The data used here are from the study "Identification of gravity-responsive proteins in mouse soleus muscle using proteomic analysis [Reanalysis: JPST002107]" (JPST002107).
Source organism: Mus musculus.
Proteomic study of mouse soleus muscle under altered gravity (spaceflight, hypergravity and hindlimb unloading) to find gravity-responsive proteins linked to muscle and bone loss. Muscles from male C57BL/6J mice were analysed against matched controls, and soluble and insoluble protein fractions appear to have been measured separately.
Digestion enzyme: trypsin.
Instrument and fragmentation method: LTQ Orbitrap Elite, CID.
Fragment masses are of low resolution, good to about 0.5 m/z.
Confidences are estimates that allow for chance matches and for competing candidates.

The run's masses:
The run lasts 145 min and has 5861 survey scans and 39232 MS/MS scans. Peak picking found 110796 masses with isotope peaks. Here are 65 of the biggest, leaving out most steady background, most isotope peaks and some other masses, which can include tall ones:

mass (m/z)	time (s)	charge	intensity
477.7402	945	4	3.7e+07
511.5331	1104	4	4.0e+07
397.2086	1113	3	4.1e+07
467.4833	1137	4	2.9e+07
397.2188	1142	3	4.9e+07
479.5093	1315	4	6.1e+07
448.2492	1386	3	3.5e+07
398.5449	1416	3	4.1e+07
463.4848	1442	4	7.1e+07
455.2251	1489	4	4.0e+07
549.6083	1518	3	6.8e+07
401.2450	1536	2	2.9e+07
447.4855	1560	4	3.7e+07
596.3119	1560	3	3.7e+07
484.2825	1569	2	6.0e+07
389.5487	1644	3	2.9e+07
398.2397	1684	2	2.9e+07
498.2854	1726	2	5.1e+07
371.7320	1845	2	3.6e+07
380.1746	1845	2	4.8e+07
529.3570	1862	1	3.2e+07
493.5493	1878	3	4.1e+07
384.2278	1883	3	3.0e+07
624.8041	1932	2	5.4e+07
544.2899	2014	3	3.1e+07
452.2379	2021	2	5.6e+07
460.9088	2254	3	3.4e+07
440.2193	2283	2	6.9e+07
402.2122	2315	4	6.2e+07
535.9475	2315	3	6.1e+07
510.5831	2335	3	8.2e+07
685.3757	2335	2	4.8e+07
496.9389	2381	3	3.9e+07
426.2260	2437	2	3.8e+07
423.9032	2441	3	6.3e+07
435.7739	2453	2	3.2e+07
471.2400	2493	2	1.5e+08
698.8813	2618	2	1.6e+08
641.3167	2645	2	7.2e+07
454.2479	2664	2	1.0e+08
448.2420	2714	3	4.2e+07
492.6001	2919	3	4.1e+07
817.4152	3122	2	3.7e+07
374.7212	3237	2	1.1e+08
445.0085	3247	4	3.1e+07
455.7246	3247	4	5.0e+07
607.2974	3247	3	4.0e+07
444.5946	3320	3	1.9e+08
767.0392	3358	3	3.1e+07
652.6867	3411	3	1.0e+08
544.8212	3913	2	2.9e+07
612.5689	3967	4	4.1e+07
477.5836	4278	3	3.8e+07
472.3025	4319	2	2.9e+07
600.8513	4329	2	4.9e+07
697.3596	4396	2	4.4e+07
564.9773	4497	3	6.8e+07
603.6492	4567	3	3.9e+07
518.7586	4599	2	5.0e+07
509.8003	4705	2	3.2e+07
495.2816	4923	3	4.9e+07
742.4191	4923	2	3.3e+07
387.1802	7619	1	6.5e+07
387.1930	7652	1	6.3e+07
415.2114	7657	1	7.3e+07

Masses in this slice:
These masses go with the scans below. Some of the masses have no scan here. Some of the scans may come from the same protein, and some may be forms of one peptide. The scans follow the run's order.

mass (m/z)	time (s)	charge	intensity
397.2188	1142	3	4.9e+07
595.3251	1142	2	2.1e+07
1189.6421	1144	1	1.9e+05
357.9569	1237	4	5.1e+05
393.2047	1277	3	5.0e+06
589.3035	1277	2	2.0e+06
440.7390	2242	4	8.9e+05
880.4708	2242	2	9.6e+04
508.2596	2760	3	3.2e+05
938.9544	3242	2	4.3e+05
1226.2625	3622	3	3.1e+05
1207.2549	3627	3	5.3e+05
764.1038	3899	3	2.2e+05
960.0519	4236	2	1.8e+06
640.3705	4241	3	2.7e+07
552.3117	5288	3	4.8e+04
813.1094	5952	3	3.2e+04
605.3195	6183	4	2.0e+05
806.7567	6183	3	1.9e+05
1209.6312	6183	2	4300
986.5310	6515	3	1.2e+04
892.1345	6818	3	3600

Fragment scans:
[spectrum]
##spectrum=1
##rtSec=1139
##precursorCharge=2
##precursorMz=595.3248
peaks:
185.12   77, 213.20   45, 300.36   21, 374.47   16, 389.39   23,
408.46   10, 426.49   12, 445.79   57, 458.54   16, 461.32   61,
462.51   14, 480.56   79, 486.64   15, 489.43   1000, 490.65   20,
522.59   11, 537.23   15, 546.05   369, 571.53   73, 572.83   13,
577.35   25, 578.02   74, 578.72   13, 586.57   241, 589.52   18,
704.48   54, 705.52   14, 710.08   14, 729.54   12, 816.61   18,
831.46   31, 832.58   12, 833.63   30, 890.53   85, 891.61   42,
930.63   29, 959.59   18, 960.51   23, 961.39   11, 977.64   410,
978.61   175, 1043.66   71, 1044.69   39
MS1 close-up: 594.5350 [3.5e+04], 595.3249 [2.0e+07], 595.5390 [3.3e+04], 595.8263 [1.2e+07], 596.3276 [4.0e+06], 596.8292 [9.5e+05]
Annotated peaks:
mz,ion
461.32,y4
704.48,y6 +DK
833.63,y7 +E
890.53,y8 +G
445.79,y8 2+
977.64,y9 +S
489.43,y9 2+
546.05,y10 2+ +L
213.20,b2 +VL
300.36,b3 +S
930.63,b9
1043.66,b10 +I
571.53,y5-H2O
960.51,y9-NH3
185.12,a2
586.57,parent-H2O 2+
462.51,y4 isotope
705.52,y6 isotope
891.61,y8 isotope
961.39,y9-NH3 isotope
978.61,y9 isotope
1044.69,b10 isotope
Candidate: VLSGEDKSNIK (prob. 99%)

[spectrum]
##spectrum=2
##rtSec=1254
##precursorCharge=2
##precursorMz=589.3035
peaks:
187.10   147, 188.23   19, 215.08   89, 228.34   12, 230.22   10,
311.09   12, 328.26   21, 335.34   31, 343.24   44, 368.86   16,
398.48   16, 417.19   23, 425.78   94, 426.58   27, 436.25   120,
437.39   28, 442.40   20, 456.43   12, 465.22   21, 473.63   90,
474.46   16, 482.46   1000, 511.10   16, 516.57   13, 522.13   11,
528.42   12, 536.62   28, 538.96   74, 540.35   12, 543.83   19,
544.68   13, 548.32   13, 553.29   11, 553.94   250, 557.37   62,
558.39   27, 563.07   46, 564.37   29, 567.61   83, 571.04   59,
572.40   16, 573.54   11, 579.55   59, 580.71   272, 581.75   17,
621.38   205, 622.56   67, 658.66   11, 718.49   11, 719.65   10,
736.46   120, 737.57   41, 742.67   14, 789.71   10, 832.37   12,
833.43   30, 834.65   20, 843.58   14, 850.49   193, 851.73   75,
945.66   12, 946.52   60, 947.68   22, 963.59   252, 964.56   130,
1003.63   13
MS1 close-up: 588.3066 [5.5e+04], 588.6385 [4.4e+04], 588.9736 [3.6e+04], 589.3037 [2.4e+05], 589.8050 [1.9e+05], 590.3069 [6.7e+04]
Annotated peaks:
mz,ion
335.34,y2 +C(+57.02)R
436.25,y3 +T
564.37,y4 +K
621.38,y5 +G
736.46,y6 +N(+0.98)
850.49,y7 +N
425.78,y7 2+
963.59,y8 +L
482.46,y8 2+
538.96,y9 2+ +I
215.08,b2 +TI
328.26,b3 +L
442.40,b4 +N
557.37,b5 +N(+0.98)
833.43,y7-NH3
946.52,y8-NH3
187.10,a2
580.71,parent-H2O 2+
437.39,y3 isotope
558.39,b5 isotope
622.56,y5 isotope
737.57,y6 isotope
947.68,y8-NH3 isotope
964.56,y8 isotope
Candidate: TILNN(+0.98)GKTC(+57.02)R (prob. 99%)

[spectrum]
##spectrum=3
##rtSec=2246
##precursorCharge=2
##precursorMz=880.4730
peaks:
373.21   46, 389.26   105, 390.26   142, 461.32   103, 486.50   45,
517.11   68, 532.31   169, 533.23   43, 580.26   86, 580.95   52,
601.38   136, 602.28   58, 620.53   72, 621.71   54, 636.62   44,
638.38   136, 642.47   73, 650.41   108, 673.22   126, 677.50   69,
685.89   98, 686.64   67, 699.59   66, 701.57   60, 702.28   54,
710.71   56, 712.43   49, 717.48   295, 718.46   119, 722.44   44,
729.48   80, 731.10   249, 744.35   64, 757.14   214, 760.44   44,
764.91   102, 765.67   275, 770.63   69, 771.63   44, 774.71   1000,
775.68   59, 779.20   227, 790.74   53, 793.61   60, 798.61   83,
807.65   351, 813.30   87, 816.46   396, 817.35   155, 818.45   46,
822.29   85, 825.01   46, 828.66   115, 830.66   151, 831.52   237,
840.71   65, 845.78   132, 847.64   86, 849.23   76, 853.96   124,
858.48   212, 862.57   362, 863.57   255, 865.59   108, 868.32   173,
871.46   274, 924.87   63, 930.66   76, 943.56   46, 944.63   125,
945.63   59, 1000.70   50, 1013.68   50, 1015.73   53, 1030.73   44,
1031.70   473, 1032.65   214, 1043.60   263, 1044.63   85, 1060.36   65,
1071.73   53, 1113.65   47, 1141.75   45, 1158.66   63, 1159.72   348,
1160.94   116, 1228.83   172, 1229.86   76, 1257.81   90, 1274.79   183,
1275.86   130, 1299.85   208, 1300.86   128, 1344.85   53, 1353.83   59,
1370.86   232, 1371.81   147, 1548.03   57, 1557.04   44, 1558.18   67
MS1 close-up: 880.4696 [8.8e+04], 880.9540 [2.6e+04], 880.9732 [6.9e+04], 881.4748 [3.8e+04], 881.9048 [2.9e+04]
Against scan 1, this peptide measures about 570.30 Da heavier. Recurring here: that scan's b9 and b10. Shifted by that mass, divided by the ion's charge: scan 1's y4 to 1031.70 (y9 here), y6 to 1274.79 (y11 here), y8 2+ to 731.10 (y13 2+ here), y9 2+ to 774.71 (y14 2+ here).
Annotated peaks:
mz,ion
390.26,y3 +WGK
461.32,y4 +A
532.31,y5 +A
717.48,y6 +K(+57.02)
830.66,y7 +I
944.63,y8 +N
1031.70,y9 +S
1159.72,y10 +K
1274.79,y11 +D
731.10,y13 2+ +GE
774.71,y14 2+ +S
486.50,b5
601.38,b6 +D
729.48,b7 +K
816.46,b8 +S
930.66,b9 +N
1043.60,b10 +I
1228.83,b11 +K(+57.02)
1299.85,b12 +A
650.41,b12 2+
1370.86,b13 +A
1557.04,b14 +W
779.20,b14 2+
807.65,b15 2+ +G
373.21,y3-NH3
699.59,y6-H2O
1013.68,y9-H2O
1141.75,y10-H2O
1257.81,y11-NH3
765.67,y14-H2O 2+
712.43,b7-NH3
1353.83,b13-NH3
701.57,a7
1015.73,a10
871.46,parent-H2O 2+
533.23,y5 isotope
602.28,b6 isotope
718.46,y6 isotope
817.35,b8 isotope
945.63,y8 isotope
1032.65,y9 isotope
1044.63,b10 isotope
1229.86,b11 isotope
1275.86,y11 isotope
1300.86,b12 isotope
1371.81,b13 isotope
Candidate: VLSGEDKSNIK(+57.02)AAWGK (prob. 90%)

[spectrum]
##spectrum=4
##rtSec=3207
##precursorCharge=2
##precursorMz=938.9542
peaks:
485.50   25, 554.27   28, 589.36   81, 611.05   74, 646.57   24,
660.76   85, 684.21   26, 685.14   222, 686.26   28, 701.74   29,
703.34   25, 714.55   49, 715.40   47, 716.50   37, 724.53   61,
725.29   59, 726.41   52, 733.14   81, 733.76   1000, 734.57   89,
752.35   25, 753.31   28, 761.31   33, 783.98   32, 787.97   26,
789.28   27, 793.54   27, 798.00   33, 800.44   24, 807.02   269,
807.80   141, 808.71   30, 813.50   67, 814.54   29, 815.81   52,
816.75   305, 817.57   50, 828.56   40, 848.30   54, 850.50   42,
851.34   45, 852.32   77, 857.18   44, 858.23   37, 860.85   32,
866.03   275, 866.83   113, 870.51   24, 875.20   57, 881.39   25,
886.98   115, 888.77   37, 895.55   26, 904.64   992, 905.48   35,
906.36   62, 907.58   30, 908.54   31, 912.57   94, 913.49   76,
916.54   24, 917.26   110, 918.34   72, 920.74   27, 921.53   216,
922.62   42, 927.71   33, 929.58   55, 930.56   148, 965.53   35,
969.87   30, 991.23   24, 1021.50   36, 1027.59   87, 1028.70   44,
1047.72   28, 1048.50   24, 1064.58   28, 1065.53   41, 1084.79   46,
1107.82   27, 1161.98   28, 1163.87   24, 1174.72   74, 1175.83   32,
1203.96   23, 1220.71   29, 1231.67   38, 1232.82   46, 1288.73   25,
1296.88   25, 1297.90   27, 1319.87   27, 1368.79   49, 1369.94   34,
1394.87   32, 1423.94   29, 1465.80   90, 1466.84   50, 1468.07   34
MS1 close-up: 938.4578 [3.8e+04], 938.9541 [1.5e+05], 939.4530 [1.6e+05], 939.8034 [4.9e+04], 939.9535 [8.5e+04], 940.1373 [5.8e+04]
Annotated peaks:
mz,ion
589.36,y6
726.41,y7 +H
813.50,y8 +S
912.57,y9 +V
1027.59,y10 +D
1174.72,y11 +F
1368.79,y12 +H(+57.02)
685.14,y12 2+
1465.80,y13 +P
733.76,y13 2+
807.02,y14 2+ +F
703.34,b5
850.50,b6 +F
965.53,b7 +D
1064.58,b8 +V
1288.73,b10 +SH
816.75,b14 2+
866.03,b15 2+ +V
895.55,y9-NH3
814.54,y8 isotope
1028.70,y10 isotope
1175.83,y11 isotope
1369.94,y12 isotope
1466.84,y13 isotope
Candidate: TYFPH(+57.02)FDVSHGSAQVK (prob. 75%)

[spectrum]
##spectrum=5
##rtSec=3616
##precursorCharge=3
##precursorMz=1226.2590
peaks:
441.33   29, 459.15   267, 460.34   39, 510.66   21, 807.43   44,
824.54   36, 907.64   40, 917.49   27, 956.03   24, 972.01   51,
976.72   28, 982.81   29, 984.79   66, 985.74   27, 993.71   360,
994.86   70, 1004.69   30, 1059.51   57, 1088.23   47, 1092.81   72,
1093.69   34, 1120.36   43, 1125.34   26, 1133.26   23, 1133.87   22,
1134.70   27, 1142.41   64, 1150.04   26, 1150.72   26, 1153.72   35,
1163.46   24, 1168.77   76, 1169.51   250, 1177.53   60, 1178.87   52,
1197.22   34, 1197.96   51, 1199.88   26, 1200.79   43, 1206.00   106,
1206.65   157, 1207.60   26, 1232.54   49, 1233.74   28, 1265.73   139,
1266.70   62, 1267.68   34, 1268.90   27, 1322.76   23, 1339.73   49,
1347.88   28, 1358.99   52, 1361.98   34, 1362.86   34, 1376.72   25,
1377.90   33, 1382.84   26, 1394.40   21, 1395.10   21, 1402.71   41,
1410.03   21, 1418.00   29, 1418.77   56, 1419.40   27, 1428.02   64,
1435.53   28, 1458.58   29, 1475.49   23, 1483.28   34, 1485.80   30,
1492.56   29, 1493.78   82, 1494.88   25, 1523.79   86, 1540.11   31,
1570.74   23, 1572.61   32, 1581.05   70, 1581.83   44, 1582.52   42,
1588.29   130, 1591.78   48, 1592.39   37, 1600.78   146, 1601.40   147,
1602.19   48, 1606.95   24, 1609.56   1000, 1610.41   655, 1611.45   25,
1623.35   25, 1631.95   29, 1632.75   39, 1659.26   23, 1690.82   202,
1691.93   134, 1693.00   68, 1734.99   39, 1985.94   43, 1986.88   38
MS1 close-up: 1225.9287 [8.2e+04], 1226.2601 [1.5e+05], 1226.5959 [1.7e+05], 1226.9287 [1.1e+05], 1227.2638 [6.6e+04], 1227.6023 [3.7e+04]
Annotated peaks:
mz,ion
459.15,y5
1265.73,y12
1690.82,y16
972.01,y18 2+ +HD
1092.81,y20 2+ +IK
1483.28,y26 2+
1588.29,y28 2+ +PI
1631.95,y29 2+ +S
1493.78,b13
1606.95,b14 +I
1734.99,b15 +K
993.71,b17 2+ +HD
1206.65,b21 2+
1609.56,b28 2+
441.33,y5-H2O
807.43,y8-NH3
1376.72,y13-NH3
1600.78,b28-H2O 2+
460.34,y5 isotope
1266.70,y12 isotope
1494.88,b13 isotope
1691.93,y16 isotope
Candidate: GDNQSPIELHTK(+58.01)DIKHDPSLQPWSASYDPGSAK (prob. 60%); alternatively GDNQSPIELHTKDIK(+58.01)HDPSLQPWSASYDPGSAK (prob. 10%)

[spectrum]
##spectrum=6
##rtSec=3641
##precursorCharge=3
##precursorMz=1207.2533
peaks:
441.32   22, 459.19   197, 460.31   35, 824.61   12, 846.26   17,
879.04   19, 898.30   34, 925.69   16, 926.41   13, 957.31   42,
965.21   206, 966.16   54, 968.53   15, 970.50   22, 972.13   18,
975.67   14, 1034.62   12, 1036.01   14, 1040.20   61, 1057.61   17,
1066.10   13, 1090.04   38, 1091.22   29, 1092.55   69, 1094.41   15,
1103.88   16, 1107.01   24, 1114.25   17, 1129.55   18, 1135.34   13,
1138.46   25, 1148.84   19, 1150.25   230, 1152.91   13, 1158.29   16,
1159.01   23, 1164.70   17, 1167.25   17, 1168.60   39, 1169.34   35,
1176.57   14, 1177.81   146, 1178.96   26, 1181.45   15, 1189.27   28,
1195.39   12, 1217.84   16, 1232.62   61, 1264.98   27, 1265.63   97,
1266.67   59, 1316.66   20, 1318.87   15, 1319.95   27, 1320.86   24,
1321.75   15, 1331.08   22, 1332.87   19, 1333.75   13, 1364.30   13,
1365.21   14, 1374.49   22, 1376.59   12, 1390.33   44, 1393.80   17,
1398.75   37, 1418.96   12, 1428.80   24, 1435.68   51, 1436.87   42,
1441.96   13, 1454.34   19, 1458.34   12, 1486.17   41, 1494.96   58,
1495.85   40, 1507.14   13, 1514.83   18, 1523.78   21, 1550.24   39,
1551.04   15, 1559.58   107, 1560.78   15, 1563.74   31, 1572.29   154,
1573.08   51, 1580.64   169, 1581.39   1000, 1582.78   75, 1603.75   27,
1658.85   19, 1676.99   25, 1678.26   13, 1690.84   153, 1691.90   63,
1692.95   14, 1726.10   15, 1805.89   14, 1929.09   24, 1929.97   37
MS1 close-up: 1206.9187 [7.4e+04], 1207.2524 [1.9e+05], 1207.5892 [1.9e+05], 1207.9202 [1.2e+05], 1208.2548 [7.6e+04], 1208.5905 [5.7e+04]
Annotated peaks:
mz,ion
459.19,y5
1168.60,y11
1265.63,y12 +P
1690.84,y16
1805.89,y17 +D
1559.58,y28 2+
1929.97,b17
965.21,b17 2+
1177.81,b21 2+
1319.95,b23 2+ +PW
1398.75,b25 2+ +SA
1523.78,b27 2+ +SY
1581.39,b28 2+ +D
441.32,y5-H2O
1572.29,b28-H2O 2+
1150.25,y21 2+ or y31 3+
460.31,y5 isotope
1266.67,y12 isotope
1691.90,y16 isotope
Candidate: GDN(+0.98)QSPIELHTKDIKHDPSLQPWSASYDPGSAK (prob. 15%); alternatively GDNQSPIELHTKDIKHDPSLQPWSASYDPGSAK picked at isotope +1 (prob. 10%); alternatively GDNQ(+0.98)SPIELHTKDIKHDPSLQPWSASYDPGSAK (prob. 10%)

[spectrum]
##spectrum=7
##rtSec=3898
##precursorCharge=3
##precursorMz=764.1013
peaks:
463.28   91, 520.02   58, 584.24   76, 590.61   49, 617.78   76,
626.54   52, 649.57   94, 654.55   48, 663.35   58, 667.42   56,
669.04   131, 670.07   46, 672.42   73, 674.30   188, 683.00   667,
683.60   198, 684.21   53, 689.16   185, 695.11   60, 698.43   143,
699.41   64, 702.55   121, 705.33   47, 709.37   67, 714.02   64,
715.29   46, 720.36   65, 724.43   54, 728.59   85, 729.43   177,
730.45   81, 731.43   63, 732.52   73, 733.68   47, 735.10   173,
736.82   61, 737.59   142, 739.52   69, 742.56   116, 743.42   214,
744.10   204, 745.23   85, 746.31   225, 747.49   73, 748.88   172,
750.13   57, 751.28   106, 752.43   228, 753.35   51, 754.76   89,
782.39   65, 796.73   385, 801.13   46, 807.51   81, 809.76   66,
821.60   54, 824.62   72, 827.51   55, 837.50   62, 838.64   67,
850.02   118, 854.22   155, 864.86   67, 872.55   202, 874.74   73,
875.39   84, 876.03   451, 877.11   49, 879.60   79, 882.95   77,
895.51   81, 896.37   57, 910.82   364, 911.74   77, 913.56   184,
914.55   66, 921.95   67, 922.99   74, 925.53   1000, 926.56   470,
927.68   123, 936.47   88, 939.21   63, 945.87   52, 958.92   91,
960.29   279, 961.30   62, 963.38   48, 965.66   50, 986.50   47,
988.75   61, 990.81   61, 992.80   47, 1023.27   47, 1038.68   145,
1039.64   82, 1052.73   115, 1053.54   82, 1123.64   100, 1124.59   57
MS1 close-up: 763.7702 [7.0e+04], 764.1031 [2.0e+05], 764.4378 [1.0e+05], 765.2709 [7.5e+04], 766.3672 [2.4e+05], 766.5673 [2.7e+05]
Annotated peaks:
mz,ion
672.42,y6
729.43,y7 +G
925.53,y9 +PV
1038.68,y10 +I
689.16,y13 2+ +PIK
796.73,y16 2+ +SGA
854.22,y17 2+ +D
910.82,y18 2+ +L
960.29,y19 2+ +V
683.60,b13 2+
730.45,y7 isotope
926.56,y9 isotope
1039.64,y10 isotope
Candidate: GQK(+58.01)VLDSGAPIKIPVGPETLGR (prob. 70%)

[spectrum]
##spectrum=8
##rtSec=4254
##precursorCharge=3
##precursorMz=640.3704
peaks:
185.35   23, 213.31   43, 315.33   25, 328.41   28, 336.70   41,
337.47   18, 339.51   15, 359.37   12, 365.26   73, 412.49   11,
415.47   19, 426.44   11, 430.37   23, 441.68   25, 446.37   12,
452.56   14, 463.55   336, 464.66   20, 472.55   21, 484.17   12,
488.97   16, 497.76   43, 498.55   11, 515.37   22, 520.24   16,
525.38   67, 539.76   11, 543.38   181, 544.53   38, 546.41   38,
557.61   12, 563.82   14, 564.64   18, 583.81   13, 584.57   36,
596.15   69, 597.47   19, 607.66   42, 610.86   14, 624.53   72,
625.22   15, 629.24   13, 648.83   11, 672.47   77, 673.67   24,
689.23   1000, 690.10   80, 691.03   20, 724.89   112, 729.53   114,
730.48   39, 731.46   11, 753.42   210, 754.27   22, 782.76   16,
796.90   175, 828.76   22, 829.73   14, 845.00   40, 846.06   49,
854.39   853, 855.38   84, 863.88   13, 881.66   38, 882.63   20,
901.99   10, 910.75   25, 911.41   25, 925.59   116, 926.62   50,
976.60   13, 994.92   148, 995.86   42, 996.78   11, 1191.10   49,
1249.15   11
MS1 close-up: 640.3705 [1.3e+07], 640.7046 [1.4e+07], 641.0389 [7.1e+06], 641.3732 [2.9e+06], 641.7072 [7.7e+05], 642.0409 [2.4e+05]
Annotated peaks:
mz,ion
672.47,y6
729.53,y7 +G
365.26,y7 2+
925.59,y9 +PV
463.55,y9 2+
689.23,y13 2+
724.89,y14 2+ +A
796.90,y16 2+ +SG
854.39,y17 2+ +D
910.75,y18 2+ +L
213.31,b2 +VL
543.38,b6
881.66,b9 +PIK
546.41,b11 2+ +IP
596.15,b12 2+ +V
624.53,b13 2+ +G
525.38,b6-H2O
185.35,a2
515.37,a6
753.42,b8 or y15 2+
544.53,b6 isotope
730.48,y7 isotope
882.63,b9 isotope
926.62,y9 isotope
Candidate: VLDSGAPIKIPVGPETLGR (prob. 99%)

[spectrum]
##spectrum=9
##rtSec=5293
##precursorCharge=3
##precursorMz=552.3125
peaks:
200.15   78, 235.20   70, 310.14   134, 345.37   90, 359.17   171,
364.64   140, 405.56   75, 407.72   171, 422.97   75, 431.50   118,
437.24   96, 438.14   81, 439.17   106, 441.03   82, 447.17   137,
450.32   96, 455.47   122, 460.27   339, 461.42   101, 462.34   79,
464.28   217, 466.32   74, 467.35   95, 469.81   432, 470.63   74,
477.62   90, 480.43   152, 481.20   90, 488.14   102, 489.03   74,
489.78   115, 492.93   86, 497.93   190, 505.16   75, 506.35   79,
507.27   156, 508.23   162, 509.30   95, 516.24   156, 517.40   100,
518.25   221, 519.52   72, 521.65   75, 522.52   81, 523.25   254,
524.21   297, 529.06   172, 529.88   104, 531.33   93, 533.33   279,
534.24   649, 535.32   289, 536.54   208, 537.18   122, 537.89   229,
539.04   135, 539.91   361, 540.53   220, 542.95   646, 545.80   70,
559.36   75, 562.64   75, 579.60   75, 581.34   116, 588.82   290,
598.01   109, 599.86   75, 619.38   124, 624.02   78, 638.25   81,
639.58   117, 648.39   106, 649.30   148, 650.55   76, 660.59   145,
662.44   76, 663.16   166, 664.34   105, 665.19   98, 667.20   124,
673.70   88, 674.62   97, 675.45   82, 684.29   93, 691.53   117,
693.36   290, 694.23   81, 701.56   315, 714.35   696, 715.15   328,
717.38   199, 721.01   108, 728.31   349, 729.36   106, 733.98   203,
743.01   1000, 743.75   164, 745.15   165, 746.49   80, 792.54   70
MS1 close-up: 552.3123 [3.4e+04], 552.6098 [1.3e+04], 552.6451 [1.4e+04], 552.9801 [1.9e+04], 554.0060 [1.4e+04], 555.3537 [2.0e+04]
Annotated peaks:
mz,ion
310.14,y2 +YK
480.43,y4 +AV
581.34,y5 +T
728.31,y6 +F
469.81,y8 2+ +PL
693.36,y11 2+ +DK(+57.02)F
743.01,y12 2+ +V
717.38,b6
407.72,b7 2+ +P
464.28,b8 2+ +L
537.89,b9 2+ +F
624.02,b11 2+ +TA
729.36,y6 isotope
Candidate: GLVDK(+57.02)FPLFTAVYK (prob. 45%); alternatively GLVD(+57.02)KFPLFTAVYK (prob. 15%); alternatively (+57.02)-GLVDKFPLFTAVYK (prob. 15%)

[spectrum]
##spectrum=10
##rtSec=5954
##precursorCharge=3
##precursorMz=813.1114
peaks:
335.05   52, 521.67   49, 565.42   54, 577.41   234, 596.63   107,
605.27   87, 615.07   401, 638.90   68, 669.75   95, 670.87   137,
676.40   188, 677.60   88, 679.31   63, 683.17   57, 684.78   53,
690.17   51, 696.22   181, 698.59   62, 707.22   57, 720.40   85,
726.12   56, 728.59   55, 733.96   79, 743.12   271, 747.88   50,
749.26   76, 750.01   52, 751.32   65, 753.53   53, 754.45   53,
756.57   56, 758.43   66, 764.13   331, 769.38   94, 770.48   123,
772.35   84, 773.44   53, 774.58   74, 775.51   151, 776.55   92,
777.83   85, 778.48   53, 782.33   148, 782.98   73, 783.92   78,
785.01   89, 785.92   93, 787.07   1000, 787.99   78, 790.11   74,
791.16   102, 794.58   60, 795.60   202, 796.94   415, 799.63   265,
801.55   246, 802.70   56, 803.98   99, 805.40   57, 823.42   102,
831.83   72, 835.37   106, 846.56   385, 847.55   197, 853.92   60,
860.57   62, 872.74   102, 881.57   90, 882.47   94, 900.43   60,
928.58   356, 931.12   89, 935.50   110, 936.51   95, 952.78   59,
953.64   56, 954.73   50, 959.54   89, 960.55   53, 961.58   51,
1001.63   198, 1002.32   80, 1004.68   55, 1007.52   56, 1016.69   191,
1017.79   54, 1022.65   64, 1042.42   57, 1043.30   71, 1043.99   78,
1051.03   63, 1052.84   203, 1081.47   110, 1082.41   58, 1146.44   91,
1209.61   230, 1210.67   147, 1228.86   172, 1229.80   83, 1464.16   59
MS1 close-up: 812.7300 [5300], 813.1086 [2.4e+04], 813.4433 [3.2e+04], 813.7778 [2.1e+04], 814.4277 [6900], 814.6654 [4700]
Annotated peaks:
mz,ion
577.41,y5
676.40,y6 +V
775.51,y7 +V
846.56,y8 +A
1016.69,y10 +GI
1228.86,y12 +PD
615.07,y12 2+
743.12,y14 2+ +KQ
799.63,y15 2+ +L
835.37,y16 2+ +A
1001.63,y19 2+ +FGE
335.05,b2 +(+57.02)-YN
769.38,b6
1081.47,b9 +ALK
1209.61,b10 +Q
605.27,b10 2+
881.57,b16 2+
931.12,b17 2+ +V
1146.44,b21 2+
751.32,b6-H2O
935.50,b8-H2O
959.54,b18 2+ or y9
776.55,y7 isotope
847.55,y8 isotope
1017.79,y10 isotope
1082.41,b9 isotope
1210.67,b10 isotope
1229.80,y12 isotope
Candidate: (+57.02)-YNTFGEALKQPDGIAVVGIFLK (prob. 70%)

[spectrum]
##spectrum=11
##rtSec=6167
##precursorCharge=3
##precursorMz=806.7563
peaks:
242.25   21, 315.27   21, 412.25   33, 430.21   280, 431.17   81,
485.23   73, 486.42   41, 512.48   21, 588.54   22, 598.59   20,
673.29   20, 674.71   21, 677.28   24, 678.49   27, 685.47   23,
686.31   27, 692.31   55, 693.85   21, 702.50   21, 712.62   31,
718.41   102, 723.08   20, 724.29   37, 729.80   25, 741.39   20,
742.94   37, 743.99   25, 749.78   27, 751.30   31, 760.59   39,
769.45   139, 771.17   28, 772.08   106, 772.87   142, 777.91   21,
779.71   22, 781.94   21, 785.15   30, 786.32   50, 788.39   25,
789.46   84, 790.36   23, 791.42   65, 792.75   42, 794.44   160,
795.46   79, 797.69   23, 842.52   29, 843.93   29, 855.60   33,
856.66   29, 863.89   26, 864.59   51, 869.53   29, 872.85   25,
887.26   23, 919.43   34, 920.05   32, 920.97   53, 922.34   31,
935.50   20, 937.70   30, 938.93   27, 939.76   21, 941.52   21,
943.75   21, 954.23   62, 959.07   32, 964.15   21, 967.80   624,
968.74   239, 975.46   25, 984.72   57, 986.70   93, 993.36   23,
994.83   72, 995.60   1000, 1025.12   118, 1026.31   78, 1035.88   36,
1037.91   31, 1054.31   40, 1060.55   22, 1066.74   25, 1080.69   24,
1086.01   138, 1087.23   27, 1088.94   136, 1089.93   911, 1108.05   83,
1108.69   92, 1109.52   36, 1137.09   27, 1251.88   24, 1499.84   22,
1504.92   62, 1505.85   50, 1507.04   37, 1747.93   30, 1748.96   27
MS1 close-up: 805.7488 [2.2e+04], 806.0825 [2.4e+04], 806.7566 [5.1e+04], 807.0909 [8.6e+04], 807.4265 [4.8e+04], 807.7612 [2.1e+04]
Annotated peaks:
mz,ion
430.21,y4
692.31,y6 +FD
791.42,y7 +V
919.43,y8 +K
967.80,y17 2+
1025.12,y18 2+ +D
1060.55,y19 2+ +A
1088.94,y20 2+ +G
769.45,y21 3+ +K
242.25,b2 +LK
485.23,b5 +GAD
941.52,b9
1499.84,b14
937.70,b17 2+ +KVF
1108.05,b20 2+ +DPE
431.17,y4 isotope
Candidate: LKGADPEETILNAFKVFDPEGK (prob. 99%)

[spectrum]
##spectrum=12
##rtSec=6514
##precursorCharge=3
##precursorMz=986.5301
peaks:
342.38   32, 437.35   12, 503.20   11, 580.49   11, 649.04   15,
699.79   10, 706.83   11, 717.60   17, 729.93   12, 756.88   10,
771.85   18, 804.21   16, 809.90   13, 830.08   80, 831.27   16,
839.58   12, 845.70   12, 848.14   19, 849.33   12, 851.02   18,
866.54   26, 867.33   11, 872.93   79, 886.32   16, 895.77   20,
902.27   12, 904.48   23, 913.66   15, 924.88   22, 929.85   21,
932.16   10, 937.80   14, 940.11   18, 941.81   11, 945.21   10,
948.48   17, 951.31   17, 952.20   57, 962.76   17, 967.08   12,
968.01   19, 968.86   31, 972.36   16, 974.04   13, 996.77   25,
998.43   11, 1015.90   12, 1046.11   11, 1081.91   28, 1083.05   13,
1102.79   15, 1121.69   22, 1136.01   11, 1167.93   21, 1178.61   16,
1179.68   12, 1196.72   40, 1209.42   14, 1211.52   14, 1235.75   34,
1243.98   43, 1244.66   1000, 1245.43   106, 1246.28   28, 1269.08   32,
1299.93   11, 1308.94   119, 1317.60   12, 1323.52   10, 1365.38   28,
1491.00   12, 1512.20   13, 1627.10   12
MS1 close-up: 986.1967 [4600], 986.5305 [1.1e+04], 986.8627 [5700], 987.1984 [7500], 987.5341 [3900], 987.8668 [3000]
Annotated peaks:
mz,ion
904.48,y18 2+
996.77,y20 2+ +AL
1081.91,y22 2+ +AV
1244.66,y25 2+ +PEV
830.08,y25 3+
1308.94,y26 2+ +Q(+0.98)
872.93,y26 3+
1365.38,y27 2+ +L
342.38,b3 +DLL
952.20,y19-H2O 2+
Candidate: DLLQ(+0.98)PEVAVALLEAQAGTGHIIDPATSAR (prob. 20%); alternatively DLLQPEVAVALLEAQ(+0.98)AGTGHIIDPATSAR (prob. 5%); alternatively DLLQPEVAVALLEAQAGTGHIIDPATSAR picked at isotope +1 (prob. 5%)

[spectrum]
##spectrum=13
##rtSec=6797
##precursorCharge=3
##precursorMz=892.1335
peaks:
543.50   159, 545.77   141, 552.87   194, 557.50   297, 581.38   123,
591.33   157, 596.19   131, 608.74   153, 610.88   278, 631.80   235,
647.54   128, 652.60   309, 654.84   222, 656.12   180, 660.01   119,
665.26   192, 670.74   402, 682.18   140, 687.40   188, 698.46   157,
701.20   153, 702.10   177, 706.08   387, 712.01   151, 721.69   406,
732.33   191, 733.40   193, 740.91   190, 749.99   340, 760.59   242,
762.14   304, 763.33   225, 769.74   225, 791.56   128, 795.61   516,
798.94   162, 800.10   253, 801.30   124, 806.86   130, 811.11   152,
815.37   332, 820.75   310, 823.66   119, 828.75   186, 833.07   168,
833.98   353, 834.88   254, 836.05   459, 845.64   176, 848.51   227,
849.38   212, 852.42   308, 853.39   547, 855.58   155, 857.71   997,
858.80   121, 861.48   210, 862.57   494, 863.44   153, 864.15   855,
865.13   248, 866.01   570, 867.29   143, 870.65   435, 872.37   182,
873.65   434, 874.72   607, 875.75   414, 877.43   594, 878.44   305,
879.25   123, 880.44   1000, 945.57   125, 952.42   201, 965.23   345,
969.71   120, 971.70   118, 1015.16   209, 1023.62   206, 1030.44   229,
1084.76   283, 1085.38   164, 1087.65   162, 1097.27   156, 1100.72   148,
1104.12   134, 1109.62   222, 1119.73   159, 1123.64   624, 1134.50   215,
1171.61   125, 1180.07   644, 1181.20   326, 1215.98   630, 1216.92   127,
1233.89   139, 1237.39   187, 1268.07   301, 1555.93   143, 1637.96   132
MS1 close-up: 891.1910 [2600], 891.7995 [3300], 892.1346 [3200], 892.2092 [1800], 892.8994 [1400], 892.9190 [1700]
Annotated peaks: none made
Candidate: no confident match

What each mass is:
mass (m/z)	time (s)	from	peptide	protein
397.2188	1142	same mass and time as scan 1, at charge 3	VLSGEDKSNIK	Hba (or a close relative)
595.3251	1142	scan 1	VLSGEDKSNIK	Hba (or a close relative)
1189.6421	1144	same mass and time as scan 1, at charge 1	VLSGEDKSNIK	Hba (or a close relative)
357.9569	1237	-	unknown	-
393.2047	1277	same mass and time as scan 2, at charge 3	TILNN(+0.98)GKTC(+57.02)R	Ca3
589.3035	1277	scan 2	TILNN(+0.98)GKTC(+57.02)R	Ca3
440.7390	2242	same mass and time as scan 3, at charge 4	VLSGEDKSNIK(+57.02)AAWGK	Hba (or a close relative)
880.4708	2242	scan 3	VLSGEDKSNIK(+57.02)AAWGK	Hba (or a close relative)
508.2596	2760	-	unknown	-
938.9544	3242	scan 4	TYFPH(+57.02)FDVSHGSAQVK (uncertain)	Hba (or a close relative), if the peptide is right
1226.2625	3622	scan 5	GDNQSPIELHTK(+58.01)DIKHDPSLQPWSASYDPGSAK (uncertain)	Ca3, if the peptide is right
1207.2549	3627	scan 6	GDN(+0.98)QSPIELHTKDIKHDPSLQPWSASYDPGSAK (only a guess)	Ca3, if the peptide is right
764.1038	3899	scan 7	GQK(+58.01)VLDSGAPIKIPVGPETLGR (uncertain)	Atp5f1b, if the peptide is right
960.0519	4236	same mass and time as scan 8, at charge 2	VLDSGAPIKIPVGPETLGR	Atp5f1b
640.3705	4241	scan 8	VLDSGAPIKIPVGPETLGR	Atp5f1b
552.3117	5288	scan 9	GLVDK(+57.02)FPLFTAVYK (only a guess)	Gpd1, if the peptide is right
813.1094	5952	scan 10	(+57.02)-YNTFGEALKQPDGIAVVGIFLK (uncertain)	Ca3, if the peptide is right
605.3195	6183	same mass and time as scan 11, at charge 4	LKGADPEETILNAFKVFDPEGK	Myl2
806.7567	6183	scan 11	LKGADPEETILNAFKVFDPEGK	Myl2
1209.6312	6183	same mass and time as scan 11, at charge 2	LKGADPEETILNAFKVFDPEGK	Myl2
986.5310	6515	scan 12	DLLQ(+0.98)PEVAVALLEAQAGTGHIIDPATSAR (only a guess)	Plec, if the peptide is right
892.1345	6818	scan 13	unknown	-

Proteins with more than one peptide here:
- Scans 1 and 3: 2 peptides of Hemoglobin subunit alpha (Hba, P01942). These scans cover residues 2-17 of its 142 residues. Scan 4 may belong here too.